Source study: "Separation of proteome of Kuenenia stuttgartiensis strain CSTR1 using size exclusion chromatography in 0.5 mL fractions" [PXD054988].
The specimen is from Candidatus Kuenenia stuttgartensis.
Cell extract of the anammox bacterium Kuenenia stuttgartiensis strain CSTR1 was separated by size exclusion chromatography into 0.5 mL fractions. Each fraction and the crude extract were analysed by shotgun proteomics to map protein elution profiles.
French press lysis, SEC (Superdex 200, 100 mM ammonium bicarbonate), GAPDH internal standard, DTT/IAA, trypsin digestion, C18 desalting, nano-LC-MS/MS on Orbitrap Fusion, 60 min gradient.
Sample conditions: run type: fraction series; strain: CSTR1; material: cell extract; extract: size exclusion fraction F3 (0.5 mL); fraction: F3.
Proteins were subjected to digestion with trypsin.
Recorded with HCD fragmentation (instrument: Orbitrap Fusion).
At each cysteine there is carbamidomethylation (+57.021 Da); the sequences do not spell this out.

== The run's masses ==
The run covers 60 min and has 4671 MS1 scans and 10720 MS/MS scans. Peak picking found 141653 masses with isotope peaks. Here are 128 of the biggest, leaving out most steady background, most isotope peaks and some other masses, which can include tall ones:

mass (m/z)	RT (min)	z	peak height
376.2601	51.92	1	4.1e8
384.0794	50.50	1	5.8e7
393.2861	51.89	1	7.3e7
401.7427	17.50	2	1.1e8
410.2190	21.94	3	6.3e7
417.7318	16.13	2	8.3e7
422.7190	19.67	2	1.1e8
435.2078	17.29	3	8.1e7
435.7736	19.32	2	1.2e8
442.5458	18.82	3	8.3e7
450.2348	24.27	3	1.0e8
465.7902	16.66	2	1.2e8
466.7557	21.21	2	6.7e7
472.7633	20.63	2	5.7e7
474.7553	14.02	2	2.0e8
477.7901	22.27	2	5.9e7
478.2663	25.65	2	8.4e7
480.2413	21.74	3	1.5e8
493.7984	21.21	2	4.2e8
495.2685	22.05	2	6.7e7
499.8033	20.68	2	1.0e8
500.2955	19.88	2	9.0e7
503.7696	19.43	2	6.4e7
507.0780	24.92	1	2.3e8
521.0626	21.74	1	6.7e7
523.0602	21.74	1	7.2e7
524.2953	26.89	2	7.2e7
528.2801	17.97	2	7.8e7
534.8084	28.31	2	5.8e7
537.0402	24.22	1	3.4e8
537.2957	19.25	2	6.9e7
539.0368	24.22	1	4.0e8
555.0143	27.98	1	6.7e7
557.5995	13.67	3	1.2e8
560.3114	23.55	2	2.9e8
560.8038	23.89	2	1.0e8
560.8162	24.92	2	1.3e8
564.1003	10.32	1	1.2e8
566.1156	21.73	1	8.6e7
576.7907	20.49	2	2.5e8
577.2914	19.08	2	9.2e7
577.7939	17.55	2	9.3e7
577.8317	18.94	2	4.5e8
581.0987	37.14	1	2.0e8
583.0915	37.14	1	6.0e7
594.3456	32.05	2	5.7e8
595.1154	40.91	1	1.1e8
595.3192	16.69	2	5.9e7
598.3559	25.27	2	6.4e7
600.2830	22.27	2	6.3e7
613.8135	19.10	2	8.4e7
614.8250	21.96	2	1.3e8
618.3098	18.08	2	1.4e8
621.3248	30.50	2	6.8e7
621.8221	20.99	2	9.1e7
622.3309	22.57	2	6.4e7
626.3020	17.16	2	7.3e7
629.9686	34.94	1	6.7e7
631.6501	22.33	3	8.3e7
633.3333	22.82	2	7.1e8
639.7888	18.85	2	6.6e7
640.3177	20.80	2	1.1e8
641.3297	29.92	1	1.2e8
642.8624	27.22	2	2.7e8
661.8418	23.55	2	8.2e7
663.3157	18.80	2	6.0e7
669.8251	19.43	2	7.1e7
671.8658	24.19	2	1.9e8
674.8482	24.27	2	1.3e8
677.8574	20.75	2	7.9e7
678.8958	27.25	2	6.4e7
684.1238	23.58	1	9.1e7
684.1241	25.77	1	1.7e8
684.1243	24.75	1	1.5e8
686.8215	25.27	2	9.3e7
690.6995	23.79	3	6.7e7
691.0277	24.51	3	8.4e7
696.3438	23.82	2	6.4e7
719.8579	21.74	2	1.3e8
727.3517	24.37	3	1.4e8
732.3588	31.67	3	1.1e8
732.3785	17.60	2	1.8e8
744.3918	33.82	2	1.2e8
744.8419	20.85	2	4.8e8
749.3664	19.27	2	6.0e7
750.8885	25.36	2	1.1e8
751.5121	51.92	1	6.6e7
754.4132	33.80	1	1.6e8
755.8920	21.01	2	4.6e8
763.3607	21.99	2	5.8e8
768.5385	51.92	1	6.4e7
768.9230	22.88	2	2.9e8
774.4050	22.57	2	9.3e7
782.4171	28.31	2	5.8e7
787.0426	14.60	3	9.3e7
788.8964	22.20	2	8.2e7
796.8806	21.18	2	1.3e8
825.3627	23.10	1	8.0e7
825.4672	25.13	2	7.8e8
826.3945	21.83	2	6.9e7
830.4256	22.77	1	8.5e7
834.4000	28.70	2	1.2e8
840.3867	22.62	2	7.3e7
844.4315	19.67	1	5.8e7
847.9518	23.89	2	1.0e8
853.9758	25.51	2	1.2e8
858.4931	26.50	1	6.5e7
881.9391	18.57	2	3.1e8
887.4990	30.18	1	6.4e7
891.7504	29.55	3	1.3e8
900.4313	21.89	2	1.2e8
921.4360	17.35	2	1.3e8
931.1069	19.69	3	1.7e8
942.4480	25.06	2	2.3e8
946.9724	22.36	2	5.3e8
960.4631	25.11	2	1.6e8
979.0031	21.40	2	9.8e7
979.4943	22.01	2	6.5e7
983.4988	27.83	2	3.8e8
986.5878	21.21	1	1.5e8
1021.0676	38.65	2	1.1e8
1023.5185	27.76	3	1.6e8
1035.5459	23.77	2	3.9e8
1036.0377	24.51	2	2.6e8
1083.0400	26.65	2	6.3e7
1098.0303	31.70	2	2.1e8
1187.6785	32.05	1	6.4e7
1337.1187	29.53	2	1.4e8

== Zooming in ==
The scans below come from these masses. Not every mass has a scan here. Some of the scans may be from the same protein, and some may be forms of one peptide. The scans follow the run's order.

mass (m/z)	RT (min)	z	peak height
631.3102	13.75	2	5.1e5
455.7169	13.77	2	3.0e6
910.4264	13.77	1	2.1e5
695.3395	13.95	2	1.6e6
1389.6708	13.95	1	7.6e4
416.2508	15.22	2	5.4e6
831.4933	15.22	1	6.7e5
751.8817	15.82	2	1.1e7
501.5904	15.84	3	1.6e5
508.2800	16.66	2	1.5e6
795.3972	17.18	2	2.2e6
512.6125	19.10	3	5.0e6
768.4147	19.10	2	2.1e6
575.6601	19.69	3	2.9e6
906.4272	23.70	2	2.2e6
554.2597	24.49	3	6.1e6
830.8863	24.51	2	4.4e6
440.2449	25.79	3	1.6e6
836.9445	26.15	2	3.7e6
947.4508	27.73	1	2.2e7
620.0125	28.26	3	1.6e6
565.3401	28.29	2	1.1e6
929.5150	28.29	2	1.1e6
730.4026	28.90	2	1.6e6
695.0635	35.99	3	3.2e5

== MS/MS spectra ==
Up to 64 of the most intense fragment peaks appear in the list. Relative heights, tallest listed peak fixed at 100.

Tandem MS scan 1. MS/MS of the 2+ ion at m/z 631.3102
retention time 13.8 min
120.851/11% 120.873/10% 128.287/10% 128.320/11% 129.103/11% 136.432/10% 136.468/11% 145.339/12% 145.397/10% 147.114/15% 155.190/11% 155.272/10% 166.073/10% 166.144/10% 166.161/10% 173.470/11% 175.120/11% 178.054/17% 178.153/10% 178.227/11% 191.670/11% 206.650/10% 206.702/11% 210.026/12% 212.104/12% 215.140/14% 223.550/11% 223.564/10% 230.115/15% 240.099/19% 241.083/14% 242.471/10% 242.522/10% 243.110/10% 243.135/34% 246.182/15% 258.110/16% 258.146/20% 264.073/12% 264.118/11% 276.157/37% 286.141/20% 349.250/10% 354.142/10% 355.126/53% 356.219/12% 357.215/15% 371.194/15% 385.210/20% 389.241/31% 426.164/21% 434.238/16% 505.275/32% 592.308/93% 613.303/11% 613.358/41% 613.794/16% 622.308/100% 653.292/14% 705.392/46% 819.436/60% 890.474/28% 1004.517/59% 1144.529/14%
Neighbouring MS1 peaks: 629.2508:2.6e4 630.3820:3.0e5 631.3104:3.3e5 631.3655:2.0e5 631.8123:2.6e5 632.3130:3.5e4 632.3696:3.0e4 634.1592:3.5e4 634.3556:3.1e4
Ions assigned: 175.120 = y1, 434.238 = y4, 505.275 = y5, 592.308 = y6, 705.392 = y7, 819.436 = y8, 890.474 = y9, 1004.517 = y10, 258.110 = b2, 240.099 = b2-H2O, 241.083 = b2-NH3, 354.142 = b3-H2O, 355.126 = b3-NH3, 426.164 = b4-NH3, 653.292 = b6-NH3, 230.115 = a2, 622.308 = precursor-H2O^2
Suggested sequence: QENANLSATASR - 99%
Protein: Flagellar motor rotation protein MotB (motB, Q1PWX8, Kuenenia stuttgartiensis)

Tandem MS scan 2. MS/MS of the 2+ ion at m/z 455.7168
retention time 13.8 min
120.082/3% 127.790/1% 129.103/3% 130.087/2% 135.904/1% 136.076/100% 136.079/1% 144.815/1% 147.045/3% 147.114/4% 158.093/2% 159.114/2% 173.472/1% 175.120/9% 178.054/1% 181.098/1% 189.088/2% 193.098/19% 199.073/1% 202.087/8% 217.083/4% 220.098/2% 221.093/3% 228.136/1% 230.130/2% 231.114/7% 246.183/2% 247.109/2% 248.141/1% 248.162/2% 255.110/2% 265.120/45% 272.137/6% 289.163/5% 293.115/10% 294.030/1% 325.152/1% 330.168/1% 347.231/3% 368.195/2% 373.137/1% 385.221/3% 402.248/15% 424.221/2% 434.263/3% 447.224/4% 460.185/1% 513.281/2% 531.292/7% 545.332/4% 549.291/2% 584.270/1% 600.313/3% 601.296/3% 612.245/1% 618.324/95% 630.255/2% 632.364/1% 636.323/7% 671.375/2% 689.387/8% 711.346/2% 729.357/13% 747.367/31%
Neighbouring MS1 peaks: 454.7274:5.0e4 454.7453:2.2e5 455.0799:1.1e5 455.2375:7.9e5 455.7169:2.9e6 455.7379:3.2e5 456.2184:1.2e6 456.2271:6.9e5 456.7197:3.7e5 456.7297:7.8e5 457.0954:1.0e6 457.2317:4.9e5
Ions assigned: 175.120 = y1, 289.163 = y2, 402.248 = y3, 531.292 = y4, 618.324 = y5, 747.367 = y6, 293.115 = b2, 158.093 = y1-NH3, 272.137 = y2-NH3, 385.221 = y3-NH3, 513.281 = y4-H2O, 600.313 = y5-H2O, 601.296 = y5-NH3, 729.357 = y6-H2O, 265.120 = a2, 189.088 = int ES-CO, 199.073 = int ES-H2O, 217.083 = int ES, 228.136 = int LN, 330.168 = int SEL, 136.076 = Y immonium
Suggested sequence: YESELNR - 99%
Protein: Flagellar motor rotation protein MotB (motB, Q1PWX8, Kuenenia stuttgartiensis)

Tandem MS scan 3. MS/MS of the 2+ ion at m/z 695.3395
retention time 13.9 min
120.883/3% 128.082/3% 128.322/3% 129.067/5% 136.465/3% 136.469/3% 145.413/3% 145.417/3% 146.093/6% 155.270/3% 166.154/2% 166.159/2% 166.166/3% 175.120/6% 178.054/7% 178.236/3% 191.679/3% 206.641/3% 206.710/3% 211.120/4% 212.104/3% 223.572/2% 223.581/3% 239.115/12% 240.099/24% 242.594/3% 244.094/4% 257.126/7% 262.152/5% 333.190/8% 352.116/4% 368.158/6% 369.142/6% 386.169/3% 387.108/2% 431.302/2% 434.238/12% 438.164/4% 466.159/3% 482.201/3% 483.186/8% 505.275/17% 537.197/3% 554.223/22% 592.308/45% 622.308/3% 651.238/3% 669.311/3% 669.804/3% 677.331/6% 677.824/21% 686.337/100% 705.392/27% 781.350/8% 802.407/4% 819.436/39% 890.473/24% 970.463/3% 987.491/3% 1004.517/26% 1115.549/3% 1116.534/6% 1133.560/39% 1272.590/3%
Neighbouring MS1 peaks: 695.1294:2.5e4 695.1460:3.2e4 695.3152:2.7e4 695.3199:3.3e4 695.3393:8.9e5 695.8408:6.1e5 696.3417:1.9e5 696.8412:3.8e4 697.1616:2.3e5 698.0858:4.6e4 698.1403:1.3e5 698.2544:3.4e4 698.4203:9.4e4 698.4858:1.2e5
Relative to scan 1, the neutral mass is about 128.06 Da heavier. Recurring here: that scan's y1, y4, y5, y6, y7, y8, y9 and y10. Shifted by that mass: that scan's b2 to 386.169 (b3 here).
Ions assigned: 175.120 = y1, 262.152 = y2, 333.190 = y3, 434.238 = y4, 505.275 = y5, 592.308 = y6, 705.392 = y7, 819.436 = y8, 890.473 = y9, 1004.517 = y10, 1133.560 = y11, 257.126 = b2, 386.169 = b3, 802.407 = y8-NH3, 987.491 = y10-NH3, 1115.549 = y11-H2O, 1116.534 = y11-NH3, 622.308 = y12-H2O^2, 239.115 = b2-H2O, 240.099 = b2-NH3, 368.158 = b3-H2O, 369.142 = b3-NH3, 482.201 = b4-H2O, 483.186 = b4-NH3, 554.223 = b5-NH3, 781.350 = b7-NH3, 686.337 = precursor-H2O^2, 244.094 = int EN
Suggested sequence: QQENANLSATASR - 99%
Protein: Flagellar motor rotation protein MotB (motB, Q1PWX8, Kuenenia stuttgartiensis)

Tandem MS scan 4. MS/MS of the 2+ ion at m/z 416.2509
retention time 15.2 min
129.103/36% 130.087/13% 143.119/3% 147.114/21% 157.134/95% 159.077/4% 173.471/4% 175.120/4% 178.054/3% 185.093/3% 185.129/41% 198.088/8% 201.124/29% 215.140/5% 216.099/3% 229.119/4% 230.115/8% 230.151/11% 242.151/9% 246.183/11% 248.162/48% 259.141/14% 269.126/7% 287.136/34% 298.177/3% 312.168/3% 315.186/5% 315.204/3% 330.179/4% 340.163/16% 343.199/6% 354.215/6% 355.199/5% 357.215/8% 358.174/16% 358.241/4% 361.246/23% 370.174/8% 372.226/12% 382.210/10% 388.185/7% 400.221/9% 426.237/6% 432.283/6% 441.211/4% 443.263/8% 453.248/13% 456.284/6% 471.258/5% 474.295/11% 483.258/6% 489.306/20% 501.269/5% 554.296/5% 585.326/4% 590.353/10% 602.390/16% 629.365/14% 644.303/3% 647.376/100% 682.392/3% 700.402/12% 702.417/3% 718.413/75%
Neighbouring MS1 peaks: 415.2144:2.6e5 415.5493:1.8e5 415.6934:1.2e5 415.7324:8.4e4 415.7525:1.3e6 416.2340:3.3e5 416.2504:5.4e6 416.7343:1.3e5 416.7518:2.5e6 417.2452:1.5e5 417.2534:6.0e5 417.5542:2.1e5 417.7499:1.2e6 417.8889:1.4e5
Ions assigned: 147.114 = y1, 248.162 = y2, 361.246 = y3, 432.283 = y4, 489.306 = y5, 590.353 = y6, 647.376 = y7, 718.413 = y8, 185.129 = b2, 242.151 = b3, 343.199 = b4, 400.221 = b5, 471.258 = b6, 129.103 = y1-H2O, 130.087 = y1-NH3, 230.151 = y2-H2O, 629.365 = y7-H2O, 315.186 = y7-H2O^2, 700.402 = y8-H2O, 382.210 = b5-H2O, 453.248 = b6-H2O, 157.134 = a2, 315.204 = a4, 372.226 = a5, 443.263 = a6, 159.077 = int GT, 198.088 = int GTG-H2O, 215.140 = int IT, 216.099 = int GTG, 230.115 = int AGT, 287.136 = int AGTG
Suggested sequence: LAGTGAITK - 99%
Protein: Flagellar motor rotation protein MotB (motB, Q1PWX8, Kuenenia stuttgartiensis)

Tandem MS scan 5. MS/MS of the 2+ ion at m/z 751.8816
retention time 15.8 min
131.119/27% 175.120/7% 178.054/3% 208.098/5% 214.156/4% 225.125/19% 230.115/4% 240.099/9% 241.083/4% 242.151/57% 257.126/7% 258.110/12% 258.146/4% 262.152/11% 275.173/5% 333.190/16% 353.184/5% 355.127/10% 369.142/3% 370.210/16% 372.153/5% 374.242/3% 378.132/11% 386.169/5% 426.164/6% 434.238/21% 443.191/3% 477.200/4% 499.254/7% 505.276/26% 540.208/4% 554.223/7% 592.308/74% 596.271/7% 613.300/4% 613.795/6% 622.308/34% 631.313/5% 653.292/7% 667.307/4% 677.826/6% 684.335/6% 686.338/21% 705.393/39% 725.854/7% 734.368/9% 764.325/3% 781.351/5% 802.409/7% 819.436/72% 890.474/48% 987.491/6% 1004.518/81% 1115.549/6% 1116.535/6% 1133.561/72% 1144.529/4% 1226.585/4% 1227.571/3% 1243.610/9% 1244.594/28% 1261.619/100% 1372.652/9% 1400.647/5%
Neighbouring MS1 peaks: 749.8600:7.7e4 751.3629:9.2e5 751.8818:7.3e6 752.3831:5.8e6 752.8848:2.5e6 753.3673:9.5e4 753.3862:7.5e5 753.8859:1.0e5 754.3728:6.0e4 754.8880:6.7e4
Relative to scan 3, this peptide measures about 113.08 Da heavier. Recurring here: that scan's y4, y5, y6, y7, y8, y9, y10 and y11. Moved by the same mass: scan 3's b2 to 370.210 (b3 here), b3 to 499.254 (b4 here).
Ions assigned: 175.120 = y1, 262.152 = y2, 333.190 = y3, 434.238 = y4, 505.276 = y5, 592.308 = y6, 705.393 = y7, 819.436 = y8, 890.474 = y9, 1004.518 = y10, 1133.561 = y11, 1261.619 = y12, 631.313 = y12^2, 242.151 = b2, 370.210 = b3, 499.254 = b4, 613.300 = b5, 684.335 = b6, 802.409 = y8-NH3, 987.491 = y10-NH3, 1115.549 = y11-H2O, 1116.535 = y11-NH3, 1243.610 = y12-H2O, 1244.594 = y12-NH3, 622.308 = y12-H2O^2, 1372.652 = y13-NH3, 686.338 = y13-H2O^2, 225.125 = b2-NH3, 353.184 = b3-NH3, 596.271 = b5-NH3, 667.307 = b6-NH3, 781.351 = b7-NH3, 214.156 = a2, 230.115 = int QE-CO, 240.099 = int QE-H2O, 257.126 = int QQ, 258.110 = int QE, 372.153 = int QEN, 386.169 = int QQE, 443.191 = int QENA
Suggested sequence: LQQENANLSATASR - 99%
Protein: Flagellar motor rotation protein MotB (motB, Q1PWX8, Kuenenia stuttgartiensis)

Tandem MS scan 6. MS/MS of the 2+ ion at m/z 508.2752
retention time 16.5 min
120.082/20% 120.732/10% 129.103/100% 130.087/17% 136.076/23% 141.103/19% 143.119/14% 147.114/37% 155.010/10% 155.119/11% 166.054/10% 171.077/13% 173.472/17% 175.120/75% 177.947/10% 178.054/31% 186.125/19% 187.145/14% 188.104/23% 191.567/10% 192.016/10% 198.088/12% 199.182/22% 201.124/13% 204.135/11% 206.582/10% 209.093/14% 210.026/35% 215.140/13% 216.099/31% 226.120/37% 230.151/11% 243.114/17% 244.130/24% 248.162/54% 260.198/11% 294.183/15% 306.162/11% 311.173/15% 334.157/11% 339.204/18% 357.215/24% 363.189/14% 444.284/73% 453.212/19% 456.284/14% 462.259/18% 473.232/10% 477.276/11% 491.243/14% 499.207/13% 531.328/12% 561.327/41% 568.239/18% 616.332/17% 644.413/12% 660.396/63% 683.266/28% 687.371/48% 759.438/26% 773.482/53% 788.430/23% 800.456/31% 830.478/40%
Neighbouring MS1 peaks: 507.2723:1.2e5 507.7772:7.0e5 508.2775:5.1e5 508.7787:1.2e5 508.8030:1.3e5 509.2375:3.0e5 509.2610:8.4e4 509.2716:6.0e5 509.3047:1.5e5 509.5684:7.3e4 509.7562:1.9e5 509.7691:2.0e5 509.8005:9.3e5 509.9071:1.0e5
Ions assigned: 147.114 = y1, 260.198 = y2, 444.284 = y4, 616.332 = y6, 687.371 = y7, 800.456 = y8, 216.099 = b2, 129.103 = y1-H2O, 130.087 = y1-NH3, 198.088 = b2-H2O, 311.173 = b3-H2O, 188.104 = a2
Suggested sequence: NTLAGDPSIK - 95%
Protein: Ion-translocating oxidoreductase complex subunit C (rnfC, Q1Q5X5, Kuenenia stuttgartiensis)

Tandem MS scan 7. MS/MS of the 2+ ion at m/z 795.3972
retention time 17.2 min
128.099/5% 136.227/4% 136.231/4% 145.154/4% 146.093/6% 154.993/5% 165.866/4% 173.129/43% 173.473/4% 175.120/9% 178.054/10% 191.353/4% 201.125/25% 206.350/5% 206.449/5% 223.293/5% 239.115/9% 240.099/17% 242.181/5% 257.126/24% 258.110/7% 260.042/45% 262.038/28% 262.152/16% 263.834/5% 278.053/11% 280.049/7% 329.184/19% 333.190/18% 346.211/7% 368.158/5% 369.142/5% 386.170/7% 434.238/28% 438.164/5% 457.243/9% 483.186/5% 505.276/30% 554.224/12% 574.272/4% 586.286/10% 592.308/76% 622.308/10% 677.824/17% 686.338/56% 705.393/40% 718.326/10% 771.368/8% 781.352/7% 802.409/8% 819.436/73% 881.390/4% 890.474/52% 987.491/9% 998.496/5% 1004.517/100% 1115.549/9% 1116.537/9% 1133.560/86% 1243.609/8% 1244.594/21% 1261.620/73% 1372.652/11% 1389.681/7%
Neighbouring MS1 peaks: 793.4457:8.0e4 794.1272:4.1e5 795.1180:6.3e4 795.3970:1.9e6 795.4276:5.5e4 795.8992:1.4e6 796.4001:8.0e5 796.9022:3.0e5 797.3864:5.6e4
Against scan 5, the neutral mass is about 87.03 Da heavier. Shared peaks include that scan's y5, y6, y7, y8, y9, y10, y11 and y12. Shifted by that mass: that scan's b2 to 329.184 (b3 here), b3 to 457.243 (b4 here), b4 to 586.286 (b5 here), b6 to 771.368 (b7 here).
Ions assigned: 175.120 = y1, 262.152 = y2, 333.190 = y3, 434.238 = y4, 505.276 = y5, 592.308 = y6, 705.393 = y7, 819.436 = y8, 890.474 = y9, 1004.517 = y10, 1133.560 = y11, 1261.620 = y12, 1389.681 = y13, 201.125 = b2, 329.184 = b3, 457.243 = b4, 586.286 = b5, 771.368 = b7, 998.496 = b9, 802.409 = y8-NH3, 987.491 = y10-NH3, 1115.549 = y11-H2O, 1116.537 = y11-NH3, 1243.609 = y12-H2O, 1244.594 = y12-NH3, 622.308 = y12-H2O^2, 1372.652 = y13-NH3, 686.338 = y13-H2O^2, 173.129 = a2, 240.099 = int QE-H2O, 257.126 = int QQ, 258.110 = int QE, 368.158 = int QQE-H2O, 386.170 = int QQE
Suggested sequence: SLQQENANLSATASR - 99%
Protein: Flagellar motor rotation protein MotB (motB, Q1PWX8, Kuenenia stuttgartiensis)

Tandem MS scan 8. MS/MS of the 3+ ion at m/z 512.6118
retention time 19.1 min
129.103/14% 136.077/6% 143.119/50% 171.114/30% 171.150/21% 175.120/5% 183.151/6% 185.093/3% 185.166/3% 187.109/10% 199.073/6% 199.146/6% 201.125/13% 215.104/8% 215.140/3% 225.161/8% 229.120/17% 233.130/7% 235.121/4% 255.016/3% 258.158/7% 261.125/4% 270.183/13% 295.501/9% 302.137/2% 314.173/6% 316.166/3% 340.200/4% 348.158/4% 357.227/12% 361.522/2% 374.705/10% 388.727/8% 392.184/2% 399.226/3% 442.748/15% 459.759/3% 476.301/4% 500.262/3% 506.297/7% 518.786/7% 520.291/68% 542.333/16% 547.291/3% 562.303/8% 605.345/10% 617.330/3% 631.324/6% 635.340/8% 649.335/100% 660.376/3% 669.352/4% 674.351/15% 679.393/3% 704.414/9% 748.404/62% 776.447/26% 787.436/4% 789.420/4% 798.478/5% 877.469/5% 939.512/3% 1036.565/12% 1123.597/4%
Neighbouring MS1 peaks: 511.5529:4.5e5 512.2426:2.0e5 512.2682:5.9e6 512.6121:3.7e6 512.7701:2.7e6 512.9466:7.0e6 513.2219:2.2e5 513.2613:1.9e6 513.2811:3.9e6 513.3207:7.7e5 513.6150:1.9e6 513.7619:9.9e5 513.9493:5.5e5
Ions assigned: 542.333 = y6, 679.393 = y7, 340.200 = y7^2, 776.447 = y8, 388.727 = y8^2, 939.512 = y9, 1036.565 = y10, 518.786 = y10^2, 1123.597 = y11, 562.303 = y11^2, 669.352 = y13^2, 199.146 = b2, 314.173 = b3, 129.103 = y1-H2O, 201.125 = y2-NH3, 171.150 = a2, 302.137 = int DVS, 348.158 = int SPY, 136.077 = Y immonium
Suggested sequence: VVDVSPYPHPVAGAK - 99%
Protein: Ion-translocating oxidoreductase complex subunit C (rnfC, Q1Q5X5, Kuenenia stuttgartiensis)

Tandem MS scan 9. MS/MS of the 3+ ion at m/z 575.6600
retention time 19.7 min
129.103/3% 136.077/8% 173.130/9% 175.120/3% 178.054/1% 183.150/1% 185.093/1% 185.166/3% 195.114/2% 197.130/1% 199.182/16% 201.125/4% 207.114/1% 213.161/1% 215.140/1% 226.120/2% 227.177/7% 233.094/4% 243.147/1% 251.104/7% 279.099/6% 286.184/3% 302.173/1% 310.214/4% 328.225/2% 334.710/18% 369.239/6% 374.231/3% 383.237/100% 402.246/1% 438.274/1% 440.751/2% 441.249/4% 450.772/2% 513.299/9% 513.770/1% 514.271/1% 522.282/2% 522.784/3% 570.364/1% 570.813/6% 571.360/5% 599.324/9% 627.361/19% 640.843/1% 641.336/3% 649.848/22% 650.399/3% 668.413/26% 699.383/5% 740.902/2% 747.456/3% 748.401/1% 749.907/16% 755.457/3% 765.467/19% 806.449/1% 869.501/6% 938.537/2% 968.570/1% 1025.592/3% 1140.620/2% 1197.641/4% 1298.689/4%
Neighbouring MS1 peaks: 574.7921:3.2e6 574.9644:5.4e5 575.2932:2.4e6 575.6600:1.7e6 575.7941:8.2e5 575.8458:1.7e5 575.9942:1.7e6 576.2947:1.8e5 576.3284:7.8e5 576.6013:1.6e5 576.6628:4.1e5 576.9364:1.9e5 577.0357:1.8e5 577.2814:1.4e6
Ions assigned: 175.120 = y1, 402.246 = y3, 627.361 = y5, 755.457 = y6, 869.501 = y7, 968.570 = y8, 1025.592 = y9, 513.299 = y9^2, 1140.620 = y10, 570.813 = y10^2, 1197.641 = y11, 599.324 = y11^2, 1298.689 = y12, 649.848 = y12^2, 699.383 = y13^2, 749.907 = y14^2, 806.449 = y15^2, 227.177 = b2, 328.225 = b3, 640.843 = y12-H2O^2, 641.336 = y12-NH3^2, 740.902 = y14-H2O^2, 310.214 = b3-H2O, 199.182 = a2, 302.173 = int TVT
Suggested sequence: IITVTGN[Deamidated]GVNKPQNLR - 99%
Protein: Ion-translocating oxidoreductase complex subunit C (rnfC, Q1Q5X5, Kuenenia stuttgartiensis)

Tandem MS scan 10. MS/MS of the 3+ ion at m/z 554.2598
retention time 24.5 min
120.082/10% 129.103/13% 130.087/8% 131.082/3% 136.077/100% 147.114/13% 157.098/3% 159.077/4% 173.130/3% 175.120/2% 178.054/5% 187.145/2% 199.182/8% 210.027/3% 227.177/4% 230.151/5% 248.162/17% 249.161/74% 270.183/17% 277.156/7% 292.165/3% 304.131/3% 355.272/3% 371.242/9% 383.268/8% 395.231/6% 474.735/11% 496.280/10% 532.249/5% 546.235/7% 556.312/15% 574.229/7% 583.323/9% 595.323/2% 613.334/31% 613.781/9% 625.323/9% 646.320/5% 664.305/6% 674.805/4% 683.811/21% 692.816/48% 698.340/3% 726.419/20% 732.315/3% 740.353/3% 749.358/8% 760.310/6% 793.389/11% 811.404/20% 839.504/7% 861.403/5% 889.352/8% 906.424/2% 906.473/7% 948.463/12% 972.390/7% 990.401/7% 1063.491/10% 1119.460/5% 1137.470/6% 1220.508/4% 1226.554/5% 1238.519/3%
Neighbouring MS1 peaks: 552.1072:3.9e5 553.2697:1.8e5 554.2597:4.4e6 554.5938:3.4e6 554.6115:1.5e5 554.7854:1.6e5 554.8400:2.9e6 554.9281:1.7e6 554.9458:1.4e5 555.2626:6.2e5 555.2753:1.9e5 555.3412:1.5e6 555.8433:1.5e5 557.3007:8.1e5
Ions assigned: 147.114 = y1, 248.162 = y2, 395.231 = y3, 496.280 = y4, 625.323 = y5, 811.404 = y6, 948.463 = y7, 474.735 = y7^2, 1063.491 = y8, 532.249 = y8^2, 1226.554 = y9, 613.781 = y9^2, 664.305 = y10^2, 692.816 = y11^2, 749.358 = y12^2, 277.156 = b2, 129.103 = y1-H2O, 130.087 = y1-NH3, 230.151 = y2-H2O, 793.389 = y6-H2O, 683.811 = y11-H2O^2, 740.353 = y12-H2O^2, 249.161 = a2, 131.082 = int GT-CO, 159.077 = int GT, 120.082 = F immonium, 136.077 = Y immonium
Suggested sequence: YIGTYDHWETFTK - 99%
Protein: Putative membrane protein (KsCSTR_20430, Q1Q2T0, Kuenenia stuttgartiensis)

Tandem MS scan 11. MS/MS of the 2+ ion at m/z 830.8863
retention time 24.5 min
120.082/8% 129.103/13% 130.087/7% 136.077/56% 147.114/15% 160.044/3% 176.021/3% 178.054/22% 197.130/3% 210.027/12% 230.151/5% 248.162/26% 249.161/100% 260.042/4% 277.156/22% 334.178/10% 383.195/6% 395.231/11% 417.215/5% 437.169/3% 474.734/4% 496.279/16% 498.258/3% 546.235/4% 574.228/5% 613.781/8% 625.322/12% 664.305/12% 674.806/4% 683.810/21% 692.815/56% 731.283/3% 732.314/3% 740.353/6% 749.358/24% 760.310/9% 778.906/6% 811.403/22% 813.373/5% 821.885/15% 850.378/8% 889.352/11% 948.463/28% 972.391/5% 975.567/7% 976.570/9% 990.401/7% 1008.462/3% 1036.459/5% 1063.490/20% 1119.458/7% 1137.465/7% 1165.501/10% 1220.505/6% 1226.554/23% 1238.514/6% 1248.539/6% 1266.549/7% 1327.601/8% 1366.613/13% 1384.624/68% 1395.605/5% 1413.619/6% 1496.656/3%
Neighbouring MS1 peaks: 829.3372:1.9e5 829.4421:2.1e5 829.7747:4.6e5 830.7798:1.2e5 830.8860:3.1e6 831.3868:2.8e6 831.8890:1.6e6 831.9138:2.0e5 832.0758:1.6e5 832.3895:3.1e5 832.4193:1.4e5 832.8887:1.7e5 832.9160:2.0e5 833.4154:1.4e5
Same neutral mass as scan 10, in a different charge state and at about the same time. Shared peaks include that scan's y7, y7^2, y8, y9, y9^2, y10^2, y11^2 and y12^2.
Ions assigned: 147.114 = y1, 248.162 = y2, 395.231 = y3, 496.279 = y4, 625.322 = y5, 811.403 = y6, 948.463 = y7, 474.734 = y7^2, 1063.490 = y8, 1226.554 = y9, 613.781 = y9^2, 1327.601 = y10, 664.305 = y10^2, 1384.624 = y11, 692.815 = y11^2, 749.358 = y12^2, 277.156 = b2, 334.178 = b3, 850.378 = b7, 1036.459 = b8, 1165.501 = b9, 1266.549 = b10, 1413.619 = b11, 129.103 = y1-H2O, 130.087 = y1-NH3, 230.151 = y2-H2O, 1366.613 = y11-H2O, 683.810 = y11-H2O^2, 740.353 = y12-H2O^2, 417.215 = b4-H2O, 1248.539 = b10-H2O, 1395.605 = b11-H2O, 1496.656 = b12-H2O, 249.161 = a2, 1008.462 = a8, 821.885 = precursor-H2O^2, 437.169 = int GTYD, 120.082 = F immonium, 136.077 = Y immonium
Suggested sequence: YIGTYDHWETFTK - 99%
Protein: Putative membrane protein (KsCSTR_20430, Q1Q2T0, Kuenenia stuttgartiensis)

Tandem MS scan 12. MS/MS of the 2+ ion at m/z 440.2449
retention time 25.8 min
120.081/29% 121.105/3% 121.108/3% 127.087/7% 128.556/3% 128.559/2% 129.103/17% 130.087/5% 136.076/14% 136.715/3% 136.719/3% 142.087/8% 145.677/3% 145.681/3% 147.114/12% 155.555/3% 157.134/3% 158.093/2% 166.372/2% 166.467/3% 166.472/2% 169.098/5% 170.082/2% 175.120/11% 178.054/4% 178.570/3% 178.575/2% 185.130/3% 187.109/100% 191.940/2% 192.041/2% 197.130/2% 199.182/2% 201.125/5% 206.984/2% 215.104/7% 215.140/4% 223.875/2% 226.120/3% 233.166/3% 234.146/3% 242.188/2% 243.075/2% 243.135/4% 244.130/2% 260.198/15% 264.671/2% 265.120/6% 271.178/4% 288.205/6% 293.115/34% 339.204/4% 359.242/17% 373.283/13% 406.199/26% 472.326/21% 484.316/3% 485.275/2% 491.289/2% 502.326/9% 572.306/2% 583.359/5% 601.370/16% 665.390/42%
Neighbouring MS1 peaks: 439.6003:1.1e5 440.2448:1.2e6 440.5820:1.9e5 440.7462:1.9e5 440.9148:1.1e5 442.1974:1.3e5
Ions assigned: 147.114 = y1, 260.198 = y2, 373.283 = y3, 502.326 = y4, 665.390 = y5, 215.104 = b2, 129.103 = y1-H2O, 130.087 = y1-NH3, 242.188 = y2-H2O, 484.316 = y4-H2O, 187.109 = a2, 215.140 = int EL-CO, 243.135 = int EL, 265.120 = int YE-CO, 293.115 = int YE, 406.199 = int YEL, 136.076 = Y immonium
Suggested sequence: DVYELLK - 85%
Protein: Ion-translocating oxidoreductase complex subunit C (rnfC, Q1Q5X5, Kuenenia stuttgartiensis)

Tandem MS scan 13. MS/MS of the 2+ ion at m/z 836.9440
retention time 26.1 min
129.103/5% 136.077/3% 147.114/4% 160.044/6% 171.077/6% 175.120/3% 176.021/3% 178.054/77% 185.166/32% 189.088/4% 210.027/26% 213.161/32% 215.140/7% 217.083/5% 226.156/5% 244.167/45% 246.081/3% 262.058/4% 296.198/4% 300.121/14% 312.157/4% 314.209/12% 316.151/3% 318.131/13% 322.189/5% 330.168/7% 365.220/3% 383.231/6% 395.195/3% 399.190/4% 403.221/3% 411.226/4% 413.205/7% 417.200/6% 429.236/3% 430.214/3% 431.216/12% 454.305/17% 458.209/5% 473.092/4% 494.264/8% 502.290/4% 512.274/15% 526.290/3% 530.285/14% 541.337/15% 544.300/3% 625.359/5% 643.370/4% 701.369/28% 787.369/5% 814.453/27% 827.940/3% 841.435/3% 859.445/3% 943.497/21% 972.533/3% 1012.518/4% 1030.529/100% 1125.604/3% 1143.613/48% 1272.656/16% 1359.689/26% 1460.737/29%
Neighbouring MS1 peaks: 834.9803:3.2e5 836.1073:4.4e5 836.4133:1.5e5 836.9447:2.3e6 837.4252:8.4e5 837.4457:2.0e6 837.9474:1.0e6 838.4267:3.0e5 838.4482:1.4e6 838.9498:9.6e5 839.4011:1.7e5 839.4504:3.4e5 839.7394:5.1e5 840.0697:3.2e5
Ions assigned: 147.114 = y1, 244.167 = y2, 454.305 = y4, 541.337 = y5, 701.369 = y6, 814.453 = y7, 943.497 = y8, 1030.529 = y9, 1143.613 = y10, 1272.656 = y11, 1359.689 = y12, 1460.737 = y13, 213.161 = b2, 314.209 = b3, 530.285 = b5, 643.370 = b6, 859.445 = b8, 972.533 = b9, 129.103 = y1-H2O, 226.156 = y2-H2O, 1012.518 = y9-H2O, 1125.604 = y10-H2O, 296.198 = b3-H2O, 383.231 = b4-H2O, 512.274 = b5-H2O, 625.359 = b6-H2O, 841.435 = b8-H2O, 185.166 = a2, 502.290 = a5, 827.940 = precursor-H2O^2, 171.077 = int TS-H2O, 189.088 = int TS, 215.140 = int LT, 217.083 = int SE, 300.121 = int TSE-H2O, 312.157 = int SEI-H2O, 318.131 = int TSE, 330.168 = int SEI, 417.200 = int SEIS, 431.216 = int LTSE, 458.209 = int ICSP
Suggested sequence: VLTSEISEICSPIPK - 99%
Protein: Ion-translocating oxidoreductase complex subunit C (rnfC, Q1Q5X5, Kuenenia stuttgartiensis)

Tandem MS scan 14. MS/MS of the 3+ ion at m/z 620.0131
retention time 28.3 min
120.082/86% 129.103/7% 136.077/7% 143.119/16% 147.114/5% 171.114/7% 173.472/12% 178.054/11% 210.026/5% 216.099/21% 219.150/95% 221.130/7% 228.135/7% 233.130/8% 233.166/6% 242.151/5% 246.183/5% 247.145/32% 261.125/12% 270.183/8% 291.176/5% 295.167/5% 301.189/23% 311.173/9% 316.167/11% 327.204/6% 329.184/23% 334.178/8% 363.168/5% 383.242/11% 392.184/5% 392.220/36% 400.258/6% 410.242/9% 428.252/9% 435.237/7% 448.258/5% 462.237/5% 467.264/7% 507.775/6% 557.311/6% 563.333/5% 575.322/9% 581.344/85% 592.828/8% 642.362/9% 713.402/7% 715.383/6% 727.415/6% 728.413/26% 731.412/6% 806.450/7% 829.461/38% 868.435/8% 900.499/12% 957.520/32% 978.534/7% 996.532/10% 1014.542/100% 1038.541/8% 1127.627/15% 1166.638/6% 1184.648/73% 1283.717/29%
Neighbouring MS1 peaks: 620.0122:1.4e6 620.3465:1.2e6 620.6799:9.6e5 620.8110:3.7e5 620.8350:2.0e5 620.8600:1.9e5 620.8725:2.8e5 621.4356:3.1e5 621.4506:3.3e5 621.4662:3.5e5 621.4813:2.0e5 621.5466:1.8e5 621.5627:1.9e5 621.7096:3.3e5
Ions assigned: 147.114 = y1, 246.183 = y2, 383.242 = y3, 581.344 = y5, 291.176 = y5^2, 728.413 = y6, 829.461 = y7, 900.499 = y8, 957.520 = y9, 1014.542 = y10, 507.775 = y10^2, 1127.627 = y11, 1184.648 = y12, 592.828 = y12^2, 1283.717 = y13, 642.362 = y13^2, 727.415 = y15^2, 806.450 = y17^2, 247.145 = b2, 334.178 = b3, 462.237 = b5, 575.322 = b6, 731.412 = b8, 129.103 = y1-H2O, 467.264 = y4-NH3, 563.333 = y5-H2O, 996.532 = y10-H2O, 1166.638 = y12-H2O, 316.167 = b3-H2O, 557.311 = b6-H2O, 713.402 = b8-H2O, 219.150 = a2, 143.119 = int GI-CO, 171.114 = int GI, 216.099 = int SAG, 228.135 = int GLG, 242.151 = int AGI, 270.183 = int GIV, 327.204 = int GIVG, 329.184 = int SAGI, 363.168 = int FSAG, 435.237 = int PTHV, 120.082 = F immonium
Suggested sequence: VFSAGIVGLGGATFPTHVK - 99%
Protein: Ion-translocating oxidoreductase complex subunit C (rnfC, Q1Q5X5, Kuenenia stuttgartiensis)

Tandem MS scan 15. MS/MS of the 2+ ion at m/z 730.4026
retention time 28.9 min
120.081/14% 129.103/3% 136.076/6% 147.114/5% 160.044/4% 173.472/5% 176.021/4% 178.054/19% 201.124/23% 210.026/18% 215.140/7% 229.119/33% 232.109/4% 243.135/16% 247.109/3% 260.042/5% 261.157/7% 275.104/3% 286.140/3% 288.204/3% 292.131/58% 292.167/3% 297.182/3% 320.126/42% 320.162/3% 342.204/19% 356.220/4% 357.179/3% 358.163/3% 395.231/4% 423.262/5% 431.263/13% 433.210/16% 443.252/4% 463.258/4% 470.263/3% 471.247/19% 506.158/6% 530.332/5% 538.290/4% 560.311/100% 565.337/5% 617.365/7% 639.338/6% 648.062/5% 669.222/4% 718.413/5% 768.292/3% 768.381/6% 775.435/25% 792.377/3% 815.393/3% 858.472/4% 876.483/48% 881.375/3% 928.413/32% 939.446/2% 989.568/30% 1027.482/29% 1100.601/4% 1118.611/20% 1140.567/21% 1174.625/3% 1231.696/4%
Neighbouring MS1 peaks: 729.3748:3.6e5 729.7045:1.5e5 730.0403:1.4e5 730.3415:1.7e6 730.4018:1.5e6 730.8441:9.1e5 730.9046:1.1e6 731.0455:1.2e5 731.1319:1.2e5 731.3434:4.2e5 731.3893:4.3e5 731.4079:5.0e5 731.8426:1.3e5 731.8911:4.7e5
Ions assigned: 147.114 = y1, 261.157 = y2, 431.263 = y4, 530.332 = y5, 617.365 = y6, 718.413 = y7, 775.435 = y8, 876.483 = y9, 989.568 = y10, 1118.611 = y11, 1231.696 = y12, 229.119 = b2, 342.204 = b3, 471.247 = b4, 129.103 = y1-H2O, 858.472 = y9-H2O, 1100.601 = y11-H2O, 201.124 = a2, 443.252 = a4, 356.220 = int LLE
Suggested sequence: DLLEITGTSVGLNK - 99%
Protein: Ion-translocating oxidoreductase complex subunit C (rnfC, Q1Q5X5, Kuenenia stuttgartiensis)

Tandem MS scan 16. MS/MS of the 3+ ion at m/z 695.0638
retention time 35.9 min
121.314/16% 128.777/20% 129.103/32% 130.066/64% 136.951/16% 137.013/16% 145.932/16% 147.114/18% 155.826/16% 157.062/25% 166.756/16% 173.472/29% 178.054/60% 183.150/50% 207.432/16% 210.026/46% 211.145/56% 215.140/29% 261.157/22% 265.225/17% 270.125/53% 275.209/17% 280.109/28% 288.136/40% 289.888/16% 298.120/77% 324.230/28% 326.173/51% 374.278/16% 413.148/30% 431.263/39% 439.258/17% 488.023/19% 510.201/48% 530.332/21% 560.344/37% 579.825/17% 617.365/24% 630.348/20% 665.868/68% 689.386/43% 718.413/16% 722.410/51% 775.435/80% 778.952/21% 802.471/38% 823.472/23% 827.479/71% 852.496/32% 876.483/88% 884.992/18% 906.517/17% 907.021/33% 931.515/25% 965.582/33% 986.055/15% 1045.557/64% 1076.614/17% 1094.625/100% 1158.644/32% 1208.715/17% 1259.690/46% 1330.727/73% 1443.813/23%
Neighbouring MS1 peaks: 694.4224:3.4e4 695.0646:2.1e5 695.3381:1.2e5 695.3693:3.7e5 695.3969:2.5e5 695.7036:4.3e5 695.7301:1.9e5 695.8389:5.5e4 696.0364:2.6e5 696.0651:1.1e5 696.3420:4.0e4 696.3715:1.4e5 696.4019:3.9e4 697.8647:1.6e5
Relative to scan 15, the neutral mass is about 623.38 Da heavier. Recurring here: scan 15's y1, y2, y4, y5, y6, y7, y8 and y9. Shifted by that mass: that scan's b2 to 852.496 (b8 here), b3 to 965.582 (b9 here), b4 to 1094.625 (b10 here).
Ions assigned: 147.114 = y1, 261.157 = y2, 431.263 = y4, 530.332 = y5, 617.365 = y6, 718.413 = y7, 775.435 = y8, 876.483 = y9, 906.517 = y17^2, 852.496 = b8, 965.582 = b9, 1094.625 = b10, 129.103 = y1-H2O, 1076.614 = b10-H2O, 689.386 = precursor-NH3^3, 907.021 = y17^2 iso1
Suggested sequence: IGTPVRDLLEITGTSVGLNK - 99%
Protein: Ion-translocating oxidoreductase complex subunit C (rnfC, Q1Q5X5, Kuenenia stuttgartiensis)
Further peaks fit a co-eluting peptide: EWDPLIATLNELEGEVKK, charge 3, m/z 695.37; its peaks: 275.209 = y2, 374.278 = y3, 560.344 = y5, 802.471 = y7, 931.515 = y8, 1045.557 = y9, 1158.644 = y10, 1259.690 = y11, 1330.727 = y12, 1443.813 = y13

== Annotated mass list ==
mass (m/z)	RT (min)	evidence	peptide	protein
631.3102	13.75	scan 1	QENANLSATASR	motB
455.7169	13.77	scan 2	YESELNR	motB
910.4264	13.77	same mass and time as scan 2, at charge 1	YESELNR	motB
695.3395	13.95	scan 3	QQENANLSATASR	motB
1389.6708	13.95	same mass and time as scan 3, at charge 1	QQENANLSATASR	motB
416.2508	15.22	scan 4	LAGTGAITK	motB
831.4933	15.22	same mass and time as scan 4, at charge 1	LAGTGAITK	motB
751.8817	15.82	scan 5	LQQENANLSATASR	motB
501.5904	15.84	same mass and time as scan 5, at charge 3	LQQENANLSATASR	motB
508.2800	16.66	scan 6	NTLAGDPSIK	rnfC
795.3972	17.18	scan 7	SLQQENANLSATASR	motB
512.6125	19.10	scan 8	VVDVSPYPHPVAGAK	rnfC
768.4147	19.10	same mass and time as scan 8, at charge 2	VVDVSPYPHPVAGAK	rnfC
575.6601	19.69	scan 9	IITVTGN[Deamidated]GVNKPQNLR	rnfC
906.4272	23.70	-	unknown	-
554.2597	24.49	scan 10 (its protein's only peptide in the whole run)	YIGTYDHWETFTK	Putative membrane protein (Q1Q2T0) (rests on one peptide)
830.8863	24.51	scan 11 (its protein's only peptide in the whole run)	YIGTYDHWETFTK	Putative membrane protein (Q1Q2T0) (rests on one peptide)
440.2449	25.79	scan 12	DVYELLK	rnfC
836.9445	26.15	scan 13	VLTSEISEICSPIPK	rnfC
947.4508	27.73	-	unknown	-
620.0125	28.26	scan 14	VFSAGIVGLGGATFPTHVK	rnfC
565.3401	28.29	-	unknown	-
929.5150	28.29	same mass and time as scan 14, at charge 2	VFSAGIVGLGGATFPTHVK	rnfC
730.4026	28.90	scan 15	DLLEITGTSVGLNK	rnfC
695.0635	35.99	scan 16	IGTPVRDLLEITGTSVGLNK	rnfC

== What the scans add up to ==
- Scans 1, 2, 3, 4, 5 and 7: 6 peptides of Flagellar motor rotation protein MotB (motB, Q1PWX8, Kuenenia stuttgartiensis). These scans cover residues 45-66 and 78-86 of its 215 residues.
- Scans 6, 8, 9, 12, 13, 14, 15 and 16: 8 peptides of Ion-translocating oxidoreductase complex subunit C (rnfC, Q1Q5X5, Kuenenia stuttgartiensis). These scans cover residues 24-38, 87-101, 137-155, 218-234, 295-310 and 313-332 of its 446 residues.